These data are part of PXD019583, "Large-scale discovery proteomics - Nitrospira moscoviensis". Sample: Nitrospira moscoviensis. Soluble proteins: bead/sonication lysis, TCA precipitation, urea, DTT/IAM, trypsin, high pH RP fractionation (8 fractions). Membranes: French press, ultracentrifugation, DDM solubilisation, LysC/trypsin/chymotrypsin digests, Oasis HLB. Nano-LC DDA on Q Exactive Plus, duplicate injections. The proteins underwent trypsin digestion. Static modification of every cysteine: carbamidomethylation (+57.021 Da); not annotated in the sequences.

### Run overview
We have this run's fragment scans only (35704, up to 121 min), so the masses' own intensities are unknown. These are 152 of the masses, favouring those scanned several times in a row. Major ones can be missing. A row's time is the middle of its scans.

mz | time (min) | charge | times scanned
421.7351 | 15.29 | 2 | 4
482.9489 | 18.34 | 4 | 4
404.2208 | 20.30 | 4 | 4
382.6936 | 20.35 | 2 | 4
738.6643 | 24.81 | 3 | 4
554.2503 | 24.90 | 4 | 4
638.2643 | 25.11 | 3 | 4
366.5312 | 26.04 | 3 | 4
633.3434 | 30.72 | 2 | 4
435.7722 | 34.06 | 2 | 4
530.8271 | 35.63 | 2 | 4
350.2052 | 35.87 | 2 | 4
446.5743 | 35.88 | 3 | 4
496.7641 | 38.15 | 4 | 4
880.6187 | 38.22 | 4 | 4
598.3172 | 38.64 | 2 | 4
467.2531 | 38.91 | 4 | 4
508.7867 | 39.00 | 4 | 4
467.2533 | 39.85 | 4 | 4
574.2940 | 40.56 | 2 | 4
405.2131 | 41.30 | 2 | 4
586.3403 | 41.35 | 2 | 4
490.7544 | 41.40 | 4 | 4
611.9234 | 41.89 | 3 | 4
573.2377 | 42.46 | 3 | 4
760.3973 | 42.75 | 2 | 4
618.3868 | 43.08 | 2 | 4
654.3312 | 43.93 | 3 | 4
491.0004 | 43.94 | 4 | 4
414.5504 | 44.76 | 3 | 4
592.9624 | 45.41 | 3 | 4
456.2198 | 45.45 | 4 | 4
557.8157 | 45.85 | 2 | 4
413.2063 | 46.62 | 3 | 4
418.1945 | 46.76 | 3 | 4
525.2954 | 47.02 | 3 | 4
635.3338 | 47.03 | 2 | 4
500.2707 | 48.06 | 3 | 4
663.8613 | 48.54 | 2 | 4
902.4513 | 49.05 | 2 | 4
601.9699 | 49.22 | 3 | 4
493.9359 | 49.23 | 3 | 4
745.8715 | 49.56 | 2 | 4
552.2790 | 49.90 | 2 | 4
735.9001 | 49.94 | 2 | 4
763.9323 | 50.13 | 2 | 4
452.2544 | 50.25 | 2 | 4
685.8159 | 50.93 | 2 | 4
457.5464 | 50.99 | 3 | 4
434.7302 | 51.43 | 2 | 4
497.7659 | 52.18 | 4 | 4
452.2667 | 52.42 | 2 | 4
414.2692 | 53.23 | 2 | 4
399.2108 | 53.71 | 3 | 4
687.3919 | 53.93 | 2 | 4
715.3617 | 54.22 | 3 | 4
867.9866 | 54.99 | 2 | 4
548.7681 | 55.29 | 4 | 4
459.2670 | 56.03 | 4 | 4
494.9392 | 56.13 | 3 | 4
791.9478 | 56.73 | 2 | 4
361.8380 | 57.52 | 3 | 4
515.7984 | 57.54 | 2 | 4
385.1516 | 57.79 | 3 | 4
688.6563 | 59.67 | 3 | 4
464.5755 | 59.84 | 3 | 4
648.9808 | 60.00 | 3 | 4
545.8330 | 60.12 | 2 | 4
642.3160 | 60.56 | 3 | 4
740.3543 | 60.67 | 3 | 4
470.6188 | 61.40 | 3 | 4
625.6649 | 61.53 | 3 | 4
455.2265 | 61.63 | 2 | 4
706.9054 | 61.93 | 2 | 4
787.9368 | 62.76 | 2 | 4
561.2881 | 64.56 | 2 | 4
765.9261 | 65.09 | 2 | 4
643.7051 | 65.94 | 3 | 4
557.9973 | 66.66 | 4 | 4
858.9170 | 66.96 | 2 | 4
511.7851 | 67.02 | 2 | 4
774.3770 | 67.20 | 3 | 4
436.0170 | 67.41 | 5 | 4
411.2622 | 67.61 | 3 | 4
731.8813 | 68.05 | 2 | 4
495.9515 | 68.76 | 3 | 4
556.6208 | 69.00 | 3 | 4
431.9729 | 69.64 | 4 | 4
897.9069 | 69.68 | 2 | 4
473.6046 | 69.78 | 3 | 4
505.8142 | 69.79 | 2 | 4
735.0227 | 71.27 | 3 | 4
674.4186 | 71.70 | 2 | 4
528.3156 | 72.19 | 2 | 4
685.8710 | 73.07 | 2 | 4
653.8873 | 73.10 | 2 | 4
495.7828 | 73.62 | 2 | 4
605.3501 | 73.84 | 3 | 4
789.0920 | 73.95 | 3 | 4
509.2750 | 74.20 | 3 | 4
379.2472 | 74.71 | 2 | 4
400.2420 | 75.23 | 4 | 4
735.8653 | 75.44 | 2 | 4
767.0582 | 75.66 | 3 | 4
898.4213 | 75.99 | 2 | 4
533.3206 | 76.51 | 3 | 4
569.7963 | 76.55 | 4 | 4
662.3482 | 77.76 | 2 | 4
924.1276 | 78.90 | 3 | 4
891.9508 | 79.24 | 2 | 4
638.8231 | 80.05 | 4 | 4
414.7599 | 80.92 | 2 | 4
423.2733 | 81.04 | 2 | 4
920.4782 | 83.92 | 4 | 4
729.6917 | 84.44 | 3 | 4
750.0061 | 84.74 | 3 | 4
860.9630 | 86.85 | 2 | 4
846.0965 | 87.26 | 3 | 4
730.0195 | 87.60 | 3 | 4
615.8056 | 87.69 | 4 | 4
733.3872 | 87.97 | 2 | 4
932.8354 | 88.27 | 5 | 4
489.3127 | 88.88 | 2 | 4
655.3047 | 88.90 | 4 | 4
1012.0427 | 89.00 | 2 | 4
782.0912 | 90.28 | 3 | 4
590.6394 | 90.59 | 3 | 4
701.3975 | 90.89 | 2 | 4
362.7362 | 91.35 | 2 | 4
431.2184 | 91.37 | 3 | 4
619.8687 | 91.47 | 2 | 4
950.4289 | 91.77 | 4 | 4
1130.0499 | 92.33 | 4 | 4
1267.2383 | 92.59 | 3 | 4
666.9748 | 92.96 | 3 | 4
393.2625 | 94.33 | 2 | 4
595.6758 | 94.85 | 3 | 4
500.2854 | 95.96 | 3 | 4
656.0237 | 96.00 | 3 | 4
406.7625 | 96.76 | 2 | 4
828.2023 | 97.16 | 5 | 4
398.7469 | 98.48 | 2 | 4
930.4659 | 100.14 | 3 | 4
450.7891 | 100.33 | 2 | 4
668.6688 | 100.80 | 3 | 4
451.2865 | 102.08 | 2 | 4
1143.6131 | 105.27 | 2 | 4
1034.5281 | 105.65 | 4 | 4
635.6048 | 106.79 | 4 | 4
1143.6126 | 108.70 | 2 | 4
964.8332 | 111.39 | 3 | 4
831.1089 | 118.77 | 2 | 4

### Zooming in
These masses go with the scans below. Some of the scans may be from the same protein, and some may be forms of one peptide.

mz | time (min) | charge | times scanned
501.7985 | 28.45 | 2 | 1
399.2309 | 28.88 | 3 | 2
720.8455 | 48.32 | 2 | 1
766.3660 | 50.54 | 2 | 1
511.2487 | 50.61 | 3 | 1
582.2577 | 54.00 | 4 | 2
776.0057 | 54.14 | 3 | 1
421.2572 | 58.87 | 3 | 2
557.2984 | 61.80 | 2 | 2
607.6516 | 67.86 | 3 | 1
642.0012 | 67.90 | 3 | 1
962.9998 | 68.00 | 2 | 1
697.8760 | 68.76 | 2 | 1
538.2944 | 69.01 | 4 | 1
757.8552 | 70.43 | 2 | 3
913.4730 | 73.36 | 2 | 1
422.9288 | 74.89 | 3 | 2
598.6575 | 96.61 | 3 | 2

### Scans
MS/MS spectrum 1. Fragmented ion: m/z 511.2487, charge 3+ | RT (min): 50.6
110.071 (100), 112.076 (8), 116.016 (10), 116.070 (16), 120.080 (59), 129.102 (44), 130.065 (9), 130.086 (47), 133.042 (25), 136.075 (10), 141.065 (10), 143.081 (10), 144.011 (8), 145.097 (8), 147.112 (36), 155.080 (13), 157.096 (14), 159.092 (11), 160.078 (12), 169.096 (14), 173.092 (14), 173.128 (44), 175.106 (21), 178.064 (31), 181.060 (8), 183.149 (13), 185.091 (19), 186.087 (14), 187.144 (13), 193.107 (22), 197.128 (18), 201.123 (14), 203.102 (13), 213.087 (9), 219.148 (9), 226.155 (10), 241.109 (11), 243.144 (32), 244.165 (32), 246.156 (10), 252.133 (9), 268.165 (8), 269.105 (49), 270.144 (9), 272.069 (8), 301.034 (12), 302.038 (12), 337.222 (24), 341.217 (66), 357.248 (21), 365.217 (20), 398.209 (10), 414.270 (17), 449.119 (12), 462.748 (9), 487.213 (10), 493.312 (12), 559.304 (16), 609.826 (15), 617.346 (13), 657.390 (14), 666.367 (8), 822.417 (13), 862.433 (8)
Sequence: CQATFHVEFAPPK
Certainty: 0.90
Protein: Adenylate kinase (adk, A0A0K2G9N7)
Explained peaks:
imm H 110.071
imm F 120.080
y1-H2O 129.102
y1-NH3 130.086
a1 133.042
y1 147.112
y2-H2O 226.155
y2 244.165
b2-NH3 272.069
y3 341.217
y8 2+ 462.748
b8 2+ 487.213

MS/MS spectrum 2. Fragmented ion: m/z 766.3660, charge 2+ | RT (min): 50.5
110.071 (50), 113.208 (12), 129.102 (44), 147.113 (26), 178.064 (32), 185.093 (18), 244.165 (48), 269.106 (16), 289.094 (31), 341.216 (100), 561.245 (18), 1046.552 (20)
Same neutral mass as scan 1, in a different charge state and at about the same time. The peaks in common include that scan's y1, y2 and y3.
Sequence: CQATFHVEFAPPK
Certainty: 0.90
Protein: Adenylate kinase (adk, A0A0K2G9N7)
Explained peaks:
imm H 110.071
y1-H2O 129.102
y1 147.113
y2 244.165
b2 289.094
y3 341.216

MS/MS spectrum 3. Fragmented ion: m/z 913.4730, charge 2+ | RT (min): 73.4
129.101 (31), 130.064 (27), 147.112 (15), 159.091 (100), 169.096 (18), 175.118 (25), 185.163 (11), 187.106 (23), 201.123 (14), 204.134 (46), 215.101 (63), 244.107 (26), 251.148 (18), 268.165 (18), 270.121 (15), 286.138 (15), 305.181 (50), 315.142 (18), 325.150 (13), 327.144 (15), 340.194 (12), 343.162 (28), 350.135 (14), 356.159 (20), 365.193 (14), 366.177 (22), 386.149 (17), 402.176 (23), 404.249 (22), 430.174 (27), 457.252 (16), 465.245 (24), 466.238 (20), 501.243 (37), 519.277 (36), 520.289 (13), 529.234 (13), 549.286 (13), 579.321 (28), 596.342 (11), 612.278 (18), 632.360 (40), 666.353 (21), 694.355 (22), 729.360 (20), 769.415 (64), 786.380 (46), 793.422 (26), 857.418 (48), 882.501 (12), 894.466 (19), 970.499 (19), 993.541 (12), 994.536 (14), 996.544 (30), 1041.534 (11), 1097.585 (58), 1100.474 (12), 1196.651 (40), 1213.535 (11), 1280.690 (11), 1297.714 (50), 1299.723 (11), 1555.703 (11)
Sequence: VDAGWTVTNIHLDVTGK
Certainty: 0.99
Protein: Osmotically inducible, stress-inducible membrane protein (osmC, A0A0K2GCW1)
Explained peaks:
y1-H2O 129.101
y1 147.112
imm W 159.091
a2 187.106
int TV 201.123
y2 204.134
b2 215.101
int GW 244.107
int IH 251.148
b3 286.138
y3 305.181
int AGW 315.142
b4-H2O 325.150
b4 343.162
int NIH 365.193
int HLD 366.177
y4 404.249
int DAGW 430.174
int HLDV 465.245
int TNIH 466.238
a5 501.243
y5 519.277
b5 529.234
b6-H2O 612.278
y6 632.360
b7 729.360
y7 769.415
y8 882.501
y9 996.544
y10 1097.585
y11 1196.651
y12-NH3 1280.690
y12 1297.714

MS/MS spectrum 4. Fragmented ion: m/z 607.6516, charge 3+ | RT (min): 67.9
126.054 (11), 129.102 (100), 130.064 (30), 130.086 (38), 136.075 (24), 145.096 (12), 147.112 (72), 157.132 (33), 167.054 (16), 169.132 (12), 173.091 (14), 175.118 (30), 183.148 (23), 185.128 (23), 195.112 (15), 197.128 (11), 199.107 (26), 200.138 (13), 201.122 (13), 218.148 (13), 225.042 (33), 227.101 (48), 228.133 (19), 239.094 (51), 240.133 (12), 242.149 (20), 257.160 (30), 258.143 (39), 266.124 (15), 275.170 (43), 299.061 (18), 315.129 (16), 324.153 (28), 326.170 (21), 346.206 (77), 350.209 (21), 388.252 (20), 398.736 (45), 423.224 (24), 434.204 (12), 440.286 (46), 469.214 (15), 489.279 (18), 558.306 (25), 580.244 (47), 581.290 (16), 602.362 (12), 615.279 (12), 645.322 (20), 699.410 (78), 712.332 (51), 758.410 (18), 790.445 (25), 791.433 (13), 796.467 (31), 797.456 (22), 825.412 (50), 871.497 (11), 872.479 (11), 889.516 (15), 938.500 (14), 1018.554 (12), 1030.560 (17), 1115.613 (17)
Sequence: none found

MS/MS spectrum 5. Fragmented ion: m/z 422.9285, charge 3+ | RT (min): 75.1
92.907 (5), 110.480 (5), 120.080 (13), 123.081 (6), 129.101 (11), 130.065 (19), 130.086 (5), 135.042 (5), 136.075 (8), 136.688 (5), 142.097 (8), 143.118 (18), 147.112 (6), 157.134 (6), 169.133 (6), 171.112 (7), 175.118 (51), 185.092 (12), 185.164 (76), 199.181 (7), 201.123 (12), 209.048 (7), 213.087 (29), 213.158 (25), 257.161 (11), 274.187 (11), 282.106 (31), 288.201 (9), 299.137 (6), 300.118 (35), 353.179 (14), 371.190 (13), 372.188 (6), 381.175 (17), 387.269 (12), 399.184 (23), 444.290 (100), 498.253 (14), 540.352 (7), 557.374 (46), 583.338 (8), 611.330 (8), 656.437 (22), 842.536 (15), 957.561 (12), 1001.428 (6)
Sequence: LVPDSVVIGLVR
Certainty: 0.99
Protein: Adenylate kinase (adk, A0A0K2G9N7)
Explained peaks:
int IG-CO 143.118
int IG 171.112
y1 175.118
int PD-CO 185.092
a2 185.164
int PD 213.087
b2 213.158
y2-NH3 257.161
y2 274.187
int PDS-H2O 282.106
int PDS 300.118
y3 387.269
int VPDS 399.184
y4 444.290
int PDSVV 498.253
y5-NH3 540.352
y5 557.374
a6 583.338
b6 611.330
y6 656.437
y8 842.536
y9 957.561

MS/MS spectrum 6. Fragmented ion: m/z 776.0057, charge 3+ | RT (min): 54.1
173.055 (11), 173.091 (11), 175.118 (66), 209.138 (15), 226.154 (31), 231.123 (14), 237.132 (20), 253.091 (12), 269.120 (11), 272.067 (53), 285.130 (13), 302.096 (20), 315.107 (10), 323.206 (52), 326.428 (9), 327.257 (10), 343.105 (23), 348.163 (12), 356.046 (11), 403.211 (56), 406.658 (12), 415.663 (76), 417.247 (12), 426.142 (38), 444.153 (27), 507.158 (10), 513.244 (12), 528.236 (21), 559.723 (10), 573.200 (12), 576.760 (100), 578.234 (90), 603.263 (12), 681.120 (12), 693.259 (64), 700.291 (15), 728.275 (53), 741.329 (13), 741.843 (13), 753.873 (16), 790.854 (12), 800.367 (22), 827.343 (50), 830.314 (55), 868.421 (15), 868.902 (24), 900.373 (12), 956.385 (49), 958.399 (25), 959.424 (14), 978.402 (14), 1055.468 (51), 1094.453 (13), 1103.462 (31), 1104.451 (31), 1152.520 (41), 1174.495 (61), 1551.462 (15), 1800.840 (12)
Sequence: CQ(-17.03)ATFHVEFAPPKHDGACDR
Certainty: 0.75
Competing matches: anything else (prob. 0.25)
Protein: Adenylate kinase (adk, A0A0K2G9N7), if the peptide is right
Explained peaks:
int DG 173.055
int AT 173.091
y1 175.118
int HV-CO 209.138
int PK 226.154
int HV 237.132
int HD 253.091
b2 272.067
a3 315.107
int PPK 323.206
b3 343.105
y7-H2O 2+ 406.658
y7 2+ 415.663
b4-H2O 426.142
b4 444.153
int FHVE 513.244
y9 2+ 528.236
y10 2+ 576.760
y5 578.234
y6 693.259
b6 728.275
y13-H2O 2+ 741.329
y14-H2O 2+ 790.854
b7 827.343
y7 830.314
b8 956.385
y8 958.399
y9 1055.468
b9 1103.462
y10 1152.520
b10 1174.495

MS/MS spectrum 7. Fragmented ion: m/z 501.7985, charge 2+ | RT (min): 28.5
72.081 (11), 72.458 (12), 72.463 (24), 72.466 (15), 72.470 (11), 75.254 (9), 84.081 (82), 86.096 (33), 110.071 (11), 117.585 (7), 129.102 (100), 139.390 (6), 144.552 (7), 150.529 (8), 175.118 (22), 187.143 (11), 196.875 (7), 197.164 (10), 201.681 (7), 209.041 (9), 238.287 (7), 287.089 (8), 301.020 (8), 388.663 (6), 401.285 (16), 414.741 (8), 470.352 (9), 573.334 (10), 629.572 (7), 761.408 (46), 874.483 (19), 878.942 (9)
Sequence: KISTGDLLR
Certainty: 0.99
Protein: Adenylate kinase (adk, A0A0K2G9N7)
Explained peaks:
imm K-NH3 84.081
imm L/I 86.096
y1 175.118
y3 401.285
b8 2+ 414.741
y5 573.334
y7 761.408
y8 874.483

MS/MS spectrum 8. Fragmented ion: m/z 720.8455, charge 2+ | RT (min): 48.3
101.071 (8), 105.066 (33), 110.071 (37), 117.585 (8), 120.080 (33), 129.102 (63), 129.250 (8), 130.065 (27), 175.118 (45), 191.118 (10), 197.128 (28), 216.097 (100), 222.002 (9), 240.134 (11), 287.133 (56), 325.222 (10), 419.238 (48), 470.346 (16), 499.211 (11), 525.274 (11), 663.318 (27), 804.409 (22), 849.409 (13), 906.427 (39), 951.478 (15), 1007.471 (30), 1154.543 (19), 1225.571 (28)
Sequence: SQAFTGSVAQAMSR
Certainty: 0.90
Protein: Peptidase, M28 family (NITMOv2_0217, A0A0K2G6Q6)
Explained peaks:
imm Q 101.071
imm F 120.080
y1 175.118
b2 216.097
b3 287.133
y6 663.318
b9 849.409
y9 906.427
y11 1154.543

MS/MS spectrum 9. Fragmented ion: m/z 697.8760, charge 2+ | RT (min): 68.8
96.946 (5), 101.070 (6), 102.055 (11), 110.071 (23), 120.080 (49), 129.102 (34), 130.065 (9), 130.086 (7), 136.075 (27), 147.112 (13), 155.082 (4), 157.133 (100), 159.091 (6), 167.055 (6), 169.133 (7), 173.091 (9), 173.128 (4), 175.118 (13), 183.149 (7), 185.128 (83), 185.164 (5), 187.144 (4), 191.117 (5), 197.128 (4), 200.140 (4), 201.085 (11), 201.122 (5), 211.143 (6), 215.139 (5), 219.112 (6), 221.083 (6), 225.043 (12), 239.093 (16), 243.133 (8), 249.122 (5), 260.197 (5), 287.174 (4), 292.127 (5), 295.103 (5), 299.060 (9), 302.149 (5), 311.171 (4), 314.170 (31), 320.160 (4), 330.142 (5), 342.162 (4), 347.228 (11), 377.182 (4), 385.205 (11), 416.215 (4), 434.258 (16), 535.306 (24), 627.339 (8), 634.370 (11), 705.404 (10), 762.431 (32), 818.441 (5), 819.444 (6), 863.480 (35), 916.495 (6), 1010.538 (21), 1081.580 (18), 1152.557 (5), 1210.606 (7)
Sequence: ALEAFTGAVTSSLK
Certainty: 0.99
Protein: HU, DNA-binding transcriptional regulator, beta subunit (hupB, A0A0K2G735)
Explained peaks:
imm E 102.055
imm F 120.080
y1-H2O 129.102
y1-NH3 130.086
y1 147.112
a2 157.133
int EA-CO 173.091
int VT-CO 173.128
b2 185.128
int AF-CO 191.117
int EA 201.085
int VT 201.122
int LE-CO 215.139
int AF 219.112
int LE 243.133
int FT 249.122
y2 260.197
int AFT-H2O 302.149
b3 314.170
int AFT 320.160
y3 347.228
int AFTG 377.182
b4 385.205
y4 434.258
y5 535.306
y6 634.370
y7 705.404
y8 762.431
y9 863.480
y10 1010.538
y11 1081.580

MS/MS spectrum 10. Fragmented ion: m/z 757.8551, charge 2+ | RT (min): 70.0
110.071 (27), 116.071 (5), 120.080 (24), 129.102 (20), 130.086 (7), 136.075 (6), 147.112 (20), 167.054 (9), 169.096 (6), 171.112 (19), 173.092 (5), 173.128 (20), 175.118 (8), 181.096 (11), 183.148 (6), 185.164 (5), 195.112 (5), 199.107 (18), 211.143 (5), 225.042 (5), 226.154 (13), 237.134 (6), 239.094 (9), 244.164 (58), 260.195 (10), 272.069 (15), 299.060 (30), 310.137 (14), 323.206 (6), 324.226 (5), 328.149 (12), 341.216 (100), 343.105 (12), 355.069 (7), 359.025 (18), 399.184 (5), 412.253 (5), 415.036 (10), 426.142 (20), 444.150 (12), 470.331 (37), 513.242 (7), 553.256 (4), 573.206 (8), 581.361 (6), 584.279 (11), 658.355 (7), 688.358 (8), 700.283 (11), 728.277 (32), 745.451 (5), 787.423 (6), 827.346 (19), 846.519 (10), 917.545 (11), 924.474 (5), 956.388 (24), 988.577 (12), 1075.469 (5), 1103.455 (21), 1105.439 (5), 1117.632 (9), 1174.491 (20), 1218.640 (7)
Against scan 2, this peptide measures about 17.02 Da lighter. Recurring here: scan 2's y1, y2 and y3. Shifted by that mass: scan 2's b2 to 272.069.
Sequence: CQ(-17.03)ATFHVEFAPPK
Certainty: 0.75
Competing matches: anything else (prob. 0.25)
Protein: Adenylate kinase (adk, A0A0K2G9N7), if the peptide is right
Explained peaks:
imm H 110.071
imm F 120.080
y1-H2O 129.102
y1-NH3 130.086
y1 147.112
int AP 169.096
int AT 173.092
int PP 195.112
y2-H2O 226.154
int HV 237.134
y2 244.164
b2 272.069
y3-H2O 323.206
y3 341.216
b3 343.105
y4 412.253
b4-H2O 426.142
b4 444.150
int FHVE 513.242
b5-H2O 573.206
y6 688.358
a6 700.283
b6 728.277
y7 787.423
b7 827.346
b8 956.388
b9 1103.455
b10 1174.491

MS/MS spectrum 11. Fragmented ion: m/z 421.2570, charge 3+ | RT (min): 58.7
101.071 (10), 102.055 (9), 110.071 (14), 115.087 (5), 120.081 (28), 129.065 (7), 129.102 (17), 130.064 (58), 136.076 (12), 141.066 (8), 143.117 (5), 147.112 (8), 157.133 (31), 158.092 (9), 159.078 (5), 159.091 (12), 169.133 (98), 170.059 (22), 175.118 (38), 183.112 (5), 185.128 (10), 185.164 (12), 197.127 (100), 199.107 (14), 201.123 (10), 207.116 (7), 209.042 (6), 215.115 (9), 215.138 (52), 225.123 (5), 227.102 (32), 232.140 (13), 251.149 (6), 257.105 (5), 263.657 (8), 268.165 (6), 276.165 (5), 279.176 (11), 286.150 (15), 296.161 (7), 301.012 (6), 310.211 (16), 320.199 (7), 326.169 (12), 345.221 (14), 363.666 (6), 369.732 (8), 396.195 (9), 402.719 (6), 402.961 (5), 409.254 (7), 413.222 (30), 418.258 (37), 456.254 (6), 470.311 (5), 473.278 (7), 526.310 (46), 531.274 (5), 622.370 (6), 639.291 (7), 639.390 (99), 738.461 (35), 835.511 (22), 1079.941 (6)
Sequence: ELALPVIIHTR
Certainty: 0.99
Protein: Putative deoxyribonuclease YabD (yabD, A0A0K2GG65)
Explained peaks:
a1 102.055
imm H 110.071
int LA-CO 157.133
y1-NH3 158.092
int PV-CO 169.133
y1 175.118
int LA 185.128
int PV 197.127
y3 2+ 207.116
a2 215.138
b2-H2O 225.123
int IH 251.149
y4 2+ 263.657
y2 276.165
b3-H2O 296.161
int LPV 310.211
y5 2+ 320.199
y6 2+ 369.732
y3-NH3 396.195
y7-H2O 2+ 409.254
y3 413.222
y7 2+ 418.258
y4 526.310
y5-NH3 622.370
y5 639.390
y6 738.461
y7 835.511

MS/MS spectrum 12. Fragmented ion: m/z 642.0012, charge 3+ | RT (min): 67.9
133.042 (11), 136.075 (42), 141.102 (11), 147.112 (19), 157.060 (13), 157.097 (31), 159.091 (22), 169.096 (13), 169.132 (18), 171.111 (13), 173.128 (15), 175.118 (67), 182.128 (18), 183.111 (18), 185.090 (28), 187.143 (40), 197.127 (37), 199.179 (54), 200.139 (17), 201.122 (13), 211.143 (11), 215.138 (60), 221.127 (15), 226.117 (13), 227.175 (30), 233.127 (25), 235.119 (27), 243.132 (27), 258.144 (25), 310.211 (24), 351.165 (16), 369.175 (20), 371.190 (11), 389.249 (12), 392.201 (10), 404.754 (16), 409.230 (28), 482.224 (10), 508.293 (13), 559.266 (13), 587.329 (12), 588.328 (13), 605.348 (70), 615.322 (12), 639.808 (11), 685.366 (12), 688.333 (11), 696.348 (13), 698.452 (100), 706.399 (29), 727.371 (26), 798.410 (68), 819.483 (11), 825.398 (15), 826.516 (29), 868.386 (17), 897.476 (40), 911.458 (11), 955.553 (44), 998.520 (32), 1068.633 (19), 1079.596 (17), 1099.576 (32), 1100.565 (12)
Sequence: LLIETDCPYLTPVPHR
Certainty: 0.99
Protein: Putative deoxyribonuclease YabD (yabD, A0A0K2GG65)
Explained peaks:
imm C(cam) 133.042
imm Y 136.075
y1 175.118
a2 199.179
b2 227.175
y3-NH3 392.201
y3 409.230
y4 508.293
y5-NH3 588.328
y5 605.348
b6 685.366
y6 706.399
y7 819.483
y9 1079.596
Likely interfering peptide: LTIEQPVLTLR, charge 2, m/z 641.89; its peaks: b2 215.138, y3 389.249, y6 698.452, y7 826.516, y8 955.553, y9 1068.633

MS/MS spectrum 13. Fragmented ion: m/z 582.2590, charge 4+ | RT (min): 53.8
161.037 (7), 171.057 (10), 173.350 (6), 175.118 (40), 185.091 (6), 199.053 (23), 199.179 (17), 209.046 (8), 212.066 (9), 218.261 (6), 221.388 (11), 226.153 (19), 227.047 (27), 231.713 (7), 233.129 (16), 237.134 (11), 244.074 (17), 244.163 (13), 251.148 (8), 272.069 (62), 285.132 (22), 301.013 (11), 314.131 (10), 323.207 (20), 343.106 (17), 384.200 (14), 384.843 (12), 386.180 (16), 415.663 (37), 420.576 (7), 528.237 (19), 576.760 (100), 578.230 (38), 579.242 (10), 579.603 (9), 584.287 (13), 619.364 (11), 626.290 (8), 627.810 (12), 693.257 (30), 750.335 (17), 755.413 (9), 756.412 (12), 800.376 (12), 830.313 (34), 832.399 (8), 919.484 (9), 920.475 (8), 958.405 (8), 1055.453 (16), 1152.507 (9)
Sequence: CQ(-17.03)ATFHVEFAPPKHDGACDR
Certainty: 0.75
Competing matches: anything else (prob. 0.25)
Protein: Adenylate kinase (adk, A0A0K2G9N7), if the peptide is right
Explained peaks:
y1 175.118
int PK 226.153
int HV 237.134
a2 244.074
b2 272.069
int FH 285.132
int PPK 323.207
b3 343.106
int FHV 384.200
y10 3+ 384.843
int TFH 386.180
y7 2+ 415.663
y9 2+ 528.237
y10 2+ 576.760
y5 578.230
b10-NH3 2+ 579.242
b17 3+ 626.290
y6 693.257
y13 2+ 750.335
y7 830.313
y8 958.405
y9 1055.453
y10 1152.507

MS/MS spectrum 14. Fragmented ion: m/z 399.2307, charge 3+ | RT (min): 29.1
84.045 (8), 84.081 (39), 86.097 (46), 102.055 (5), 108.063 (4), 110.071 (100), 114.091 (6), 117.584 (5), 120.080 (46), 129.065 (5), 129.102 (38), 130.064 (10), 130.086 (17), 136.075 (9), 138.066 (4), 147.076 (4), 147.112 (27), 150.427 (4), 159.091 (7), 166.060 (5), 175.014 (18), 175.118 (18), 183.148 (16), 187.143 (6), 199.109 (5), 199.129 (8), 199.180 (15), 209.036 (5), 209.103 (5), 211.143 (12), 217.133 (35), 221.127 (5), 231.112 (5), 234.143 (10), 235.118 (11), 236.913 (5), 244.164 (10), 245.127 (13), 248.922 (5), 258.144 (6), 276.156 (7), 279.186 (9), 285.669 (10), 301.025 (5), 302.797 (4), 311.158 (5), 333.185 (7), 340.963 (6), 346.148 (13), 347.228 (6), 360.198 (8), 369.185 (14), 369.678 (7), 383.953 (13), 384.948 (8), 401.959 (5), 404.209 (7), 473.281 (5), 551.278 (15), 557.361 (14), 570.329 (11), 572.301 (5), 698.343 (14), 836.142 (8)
Sequence: HPEKFPLLSK
Certainty: 0.99
Protein: DUF2442 domain-containing protein (NITMOv2_0828, A0A0K2G8H6)
Explained peaks:
imm E-H2O 84.045
imm K-NH3 84.081
imm L/I 86.097
imm E 102.055
imm H 110.071
imm F 120.080
y1-H2O 129.102
y1-NH3 130.086
y1 147.112
y2 234.143
b2 235.118
y5 2+ 279.186
b5-H2O 2+ 311.158
b3-H2O 346.148
y3 347.228
y5 557.361

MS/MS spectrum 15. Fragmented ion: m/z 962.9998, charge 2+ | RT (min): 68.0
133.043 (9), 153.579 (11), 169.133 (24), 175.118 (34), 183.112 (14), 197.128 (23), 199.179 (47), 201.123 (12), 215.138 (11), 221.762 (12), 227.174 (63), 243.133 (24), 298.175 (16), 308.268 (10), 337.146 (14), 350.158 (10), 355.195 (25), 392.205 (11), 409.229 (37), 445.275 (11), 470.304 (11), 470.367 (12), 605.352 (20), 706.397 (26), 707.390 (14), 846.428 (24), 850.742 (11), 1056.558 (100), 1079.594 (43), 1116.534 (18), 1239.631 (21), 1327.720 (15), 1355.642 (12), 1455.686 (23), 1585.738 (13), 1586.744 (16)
Sequence: LLIETDCPYLTPVPHR picked at isotope +1
Certainty: 0.99
Protein: Putative deoxyribonuclease YabD (yabD, A0A0K2GG65)
Explained peaks:
imm C(cam) 133.043
int PV-CO 169.133
y1 175.118
int PV 197.128
a2 199.179
int LT 215.138
b2 227.174
int IE 243.133
int TPV 298.175
y3-NH3 392.205
y3 409.229
y5 605.352
y6 706.397
y9 1079.594
y10 1239.631
y12 1455.686

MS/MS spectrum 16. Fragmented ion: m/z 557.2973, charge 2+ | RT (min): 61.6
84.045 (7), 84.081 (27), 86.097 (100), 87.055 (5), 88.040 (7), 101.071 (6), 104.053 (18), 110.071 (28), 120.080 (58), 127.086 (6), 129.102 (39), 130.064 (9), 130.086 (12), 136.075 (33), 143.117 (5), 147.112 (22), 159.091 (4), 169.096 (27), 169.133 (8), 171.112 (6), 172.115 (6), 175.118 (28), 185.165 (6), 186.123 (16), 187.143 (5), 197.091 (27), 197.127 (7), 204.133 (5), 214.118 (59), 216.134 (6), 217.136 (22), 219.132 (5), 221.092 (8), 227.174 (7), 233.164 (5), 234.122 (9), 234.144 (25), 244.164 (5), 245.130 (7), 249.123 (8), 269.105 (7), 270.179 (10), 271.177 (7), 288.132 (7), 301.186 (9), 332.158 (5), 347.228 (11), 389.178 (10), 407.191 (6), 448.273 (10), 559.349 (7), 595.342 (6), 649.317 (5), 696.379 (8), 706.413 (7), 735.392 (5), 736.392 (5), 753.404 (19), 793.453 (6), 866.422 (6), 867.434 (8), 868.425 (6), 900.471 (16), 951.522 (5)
Sequence: VNFGTFTISK
Certainty: 0.99
Protein: HU, DNA-binding transcriptional regulator, beta subunit (hupB, A0A0K2G735)
Explained peaks:
imm K-NH3 84.081
imm L/I 86.097
imm N 87.055
imm F 120.080
y1-H2O 129.102
y1-NH3 130.086
y1 147.112
a2 186.123
b2-NH3 197.091
b2 214.118
y2-H2O 216.134
y2 234.144
int TF 249.123
y3 347.228
int GTFT 407.191
y4 448.273
y5 595.342
y6 696.379
y7-H2O 735.392
y7-NH3 736.392
y7 753.404
y8 900.471

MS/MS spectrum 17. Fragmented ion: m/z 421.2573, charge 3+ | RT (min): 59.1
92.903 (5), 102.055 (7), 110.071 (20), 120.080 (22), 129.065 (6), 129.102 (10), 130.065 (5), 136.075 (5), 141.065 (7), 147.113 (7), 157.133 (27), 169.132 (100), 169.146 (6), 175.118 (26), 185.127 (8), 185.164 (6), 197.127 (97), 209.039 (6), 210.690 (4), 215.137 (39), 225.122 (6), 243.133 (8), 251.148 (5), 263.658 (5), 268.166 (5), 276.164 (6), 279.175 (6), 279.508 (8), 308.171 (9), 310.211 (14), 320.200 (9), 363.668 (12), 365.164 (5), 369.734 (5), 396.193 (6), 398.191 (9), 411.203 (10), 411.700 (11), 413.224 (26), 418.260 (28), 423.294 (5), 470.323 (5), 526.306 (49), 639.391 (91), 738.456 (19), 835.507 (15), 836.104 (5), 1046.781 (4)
Same precursor as scan 11 and at about the same time. Recurring here: that scan's y4, y4 2+, y5, y5 2+, y6, y6 2+, y7 and y7 2+.
Sequence: ELALPVIIHTR
Certainty: 0.99
Protein: Putative deoxyribonuclease YabD (yabD, A0A0K2GG65)
Explained peaks:
a1 102.055
imm H 110.071
int LA-CO 157.133
int PV-CO 169.132
y1 175.118
int LA 185.127
int PV 197.127
a2 215.137
b2-H2O 225.122
b2 243.133
int IH 251.148
y4 2+ 263.658
y2 276.164
int LPV 310.211
y5 2+ 320.200
y6 2+ 369.734
y3-NH3 396.193
y3 413.224
y7 2+ 418.260
int LPVI 423.294
y4 526.306
y5 639.391
y6 738.456
y7 835.507

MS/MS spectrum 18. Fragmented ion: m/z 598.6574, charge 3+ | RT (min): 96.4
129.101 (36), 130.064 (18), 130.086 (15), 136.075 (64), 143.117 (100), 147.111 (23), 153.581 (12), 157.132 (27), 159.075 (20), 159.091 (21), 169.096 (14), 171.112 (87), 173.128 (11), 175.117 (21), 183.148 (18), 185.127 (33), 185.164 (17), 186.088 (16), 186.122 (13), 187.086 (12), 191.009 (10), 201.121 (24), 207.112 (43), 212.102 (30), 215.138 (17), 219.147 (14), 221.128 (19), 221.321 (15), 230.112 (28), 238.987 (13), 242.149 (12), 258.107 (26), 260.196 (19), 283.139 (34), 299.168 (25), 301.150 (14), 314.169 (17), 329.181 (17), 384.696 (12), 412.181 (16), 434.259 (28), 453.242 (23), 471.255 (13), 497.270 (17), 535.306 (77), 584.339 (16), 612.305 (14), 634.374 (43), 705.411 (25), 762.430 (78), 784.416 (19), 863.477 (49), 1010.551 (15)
Compared with scan 9, this peptide measures about 399.21 Da heavier. The peaks in common include scan 9's y2, y4, y5, y6, y7, y8, y9 and y10. Moved by the same mass: scan 9's b2 to 584.339 (b7 here), b4 to 784.416 (b9 here).
Sequence: VAAGTALEAFTGAVTSSLK
Certainty: 0.99
Protein: HU, DNA-binding transcriptional regulator, beta subunit (hupB, A0A0K2G735)
Explained peaks:
y1-H2O 129.101
y1-NH3 130.086
a2 143.117
y1 147.111
int AL-CO 157.132
int GT 159.075
b2 171.112
int VT-CO 173.128
int AL 185.127
int VT 201.121
int AGT-H2O 212.102
int AGT 230.112
b3 242.149
y2 260.196
b4 299.168
int AAGT 301.150
int ALE 314.169
int TGAV 329.181
y4 434.259
b6-H2O 453.242
b6 471.255
y10-NH3 2+ 497.270
y5 535.306
b7 584.339
y6 634.374
y7 705.411
y8 762.430
b9 784.416
y9 863.477
y10 1010.551

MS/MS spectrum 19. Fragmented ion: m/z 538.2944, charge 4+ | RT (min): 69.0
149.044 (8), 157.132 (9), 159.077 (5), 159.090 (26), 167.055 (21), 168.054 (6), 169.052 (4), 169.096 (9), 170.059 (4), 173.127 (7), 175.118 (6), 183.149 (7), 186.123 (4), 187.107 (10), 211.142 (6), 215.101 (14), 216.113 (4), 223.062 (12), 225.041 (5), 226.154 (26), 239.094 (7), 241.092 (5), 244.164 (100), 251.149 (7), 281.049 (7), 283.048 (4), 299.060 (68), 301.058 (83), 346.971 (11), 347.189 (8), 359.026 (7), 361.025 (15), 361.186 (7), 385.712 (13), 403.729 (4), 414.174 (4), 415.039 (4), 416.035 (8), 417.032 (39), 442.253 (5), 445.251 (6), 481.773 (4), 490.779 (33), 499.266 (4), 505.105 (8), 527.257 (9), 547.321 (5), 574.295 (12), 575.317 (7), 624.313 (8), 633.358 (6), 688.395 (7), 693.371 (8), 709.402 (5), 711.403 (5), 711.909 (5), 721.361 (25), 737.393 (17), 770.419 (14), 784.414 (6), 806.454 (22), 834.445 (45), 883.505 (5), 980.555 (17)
Sequence: VDAGWTVTNIHLDVTGKVPK
Certainty: 0.55
Competing matches: VDAGWTVTNILHDVTGKVPK (prob. 0.05); anything else (prob. 0.40)
Two adjacent residues could be the other way round.
Protein: Osmotically inducible, stress-inducible membrane protein (osmC, A0A0K2GCW1), if the peptide is right
Explained peaks, assuming the first:
imm W 159.090
a2 187.107
b2 215.101
y2-H2O 226.154
y2 244.164
y10 2+ 547.321
y13 2+ 711.403
y13 2+ isotope 711.909

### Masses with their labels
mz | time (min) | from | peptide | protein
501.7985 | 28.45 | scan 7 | KISTGDLLR | adk
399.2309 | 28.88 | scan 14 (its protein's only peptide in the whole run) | HPEKFPLLSK | DUF2442 domain-containing protein (A0A0K2G8H6) (rests on one peptide)
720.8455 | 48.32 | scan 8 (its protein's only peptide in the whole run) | SQAFTGSVAQAMSR | Peptidase, M28 family (A0A0K2G6Q6) (rests on one peptide)
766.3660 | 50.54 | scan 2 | CQATFHVEFAPPK | adk
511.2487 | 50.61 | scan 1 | CQATFHVEFAPPK | adk
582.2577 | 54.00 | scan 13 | CQ(-17.03)ATFHVEFAPPKHDGACDR (uncertain) | adk, if the peptide is right
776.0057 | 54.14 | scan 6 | CQ(-17.03)ATFHVEFAPPKHDGACDR (uncertain) | adk, if the peptide is right
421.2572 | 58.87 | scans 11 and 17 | ELALPVIIHTR | yabD
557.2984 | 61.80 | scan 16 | VNFGTFTISK | hupB
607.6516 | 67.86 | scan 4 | no label | -
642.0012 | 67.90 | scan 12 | LLIETDCPYLTPVPHR | yabD
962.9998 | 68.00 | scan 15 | LLIETDCPYLTPVPHR picked at isotope +1 | yabD
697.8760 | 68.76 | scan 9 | ALEAFTGAVTSSLK | hupB
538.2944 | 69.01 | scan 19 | VDAGWTVTNIHLDVTGKVPK (uncertain) | osmC, if the peptide is right
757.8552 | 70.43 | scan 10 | CQ(-17.03)ATFHVEFAPPK (uncertain) | adk, if the peptide is right
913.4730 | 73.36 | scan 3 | VDAGWTVTNIHLDVTGK | osmC
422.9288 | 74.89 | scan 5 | LVPDSVVIGLVR | adk
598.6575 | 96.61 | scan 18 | VAAGTALEAFTGAVTSSLK | hupB

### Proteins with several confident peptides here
- Scans 1, 2, 5 and 7: 3 peptides of Adenylate kinase (adk, A0A0K2G9N7). These scans cover residues 28-36, 58-69 and 133-145 of its 218 residues. Scans 6, 10 and 13 may belong here too.
- Scans 9, 16 and 18: 3 peptides of HU, DNA-binding transcriptional regulator, beta subunit (hupB, A0A0K2G735). These scans cover residues 19-37 and 45-54 of its 90 residues.
- Scans 11, 12, 15 and 17: 2 peptides of Putative deoxyribonuclease YabD (yabD, A0A0K2GG65). These scans cover residues 120-130 and 198-213 of its 258 residues.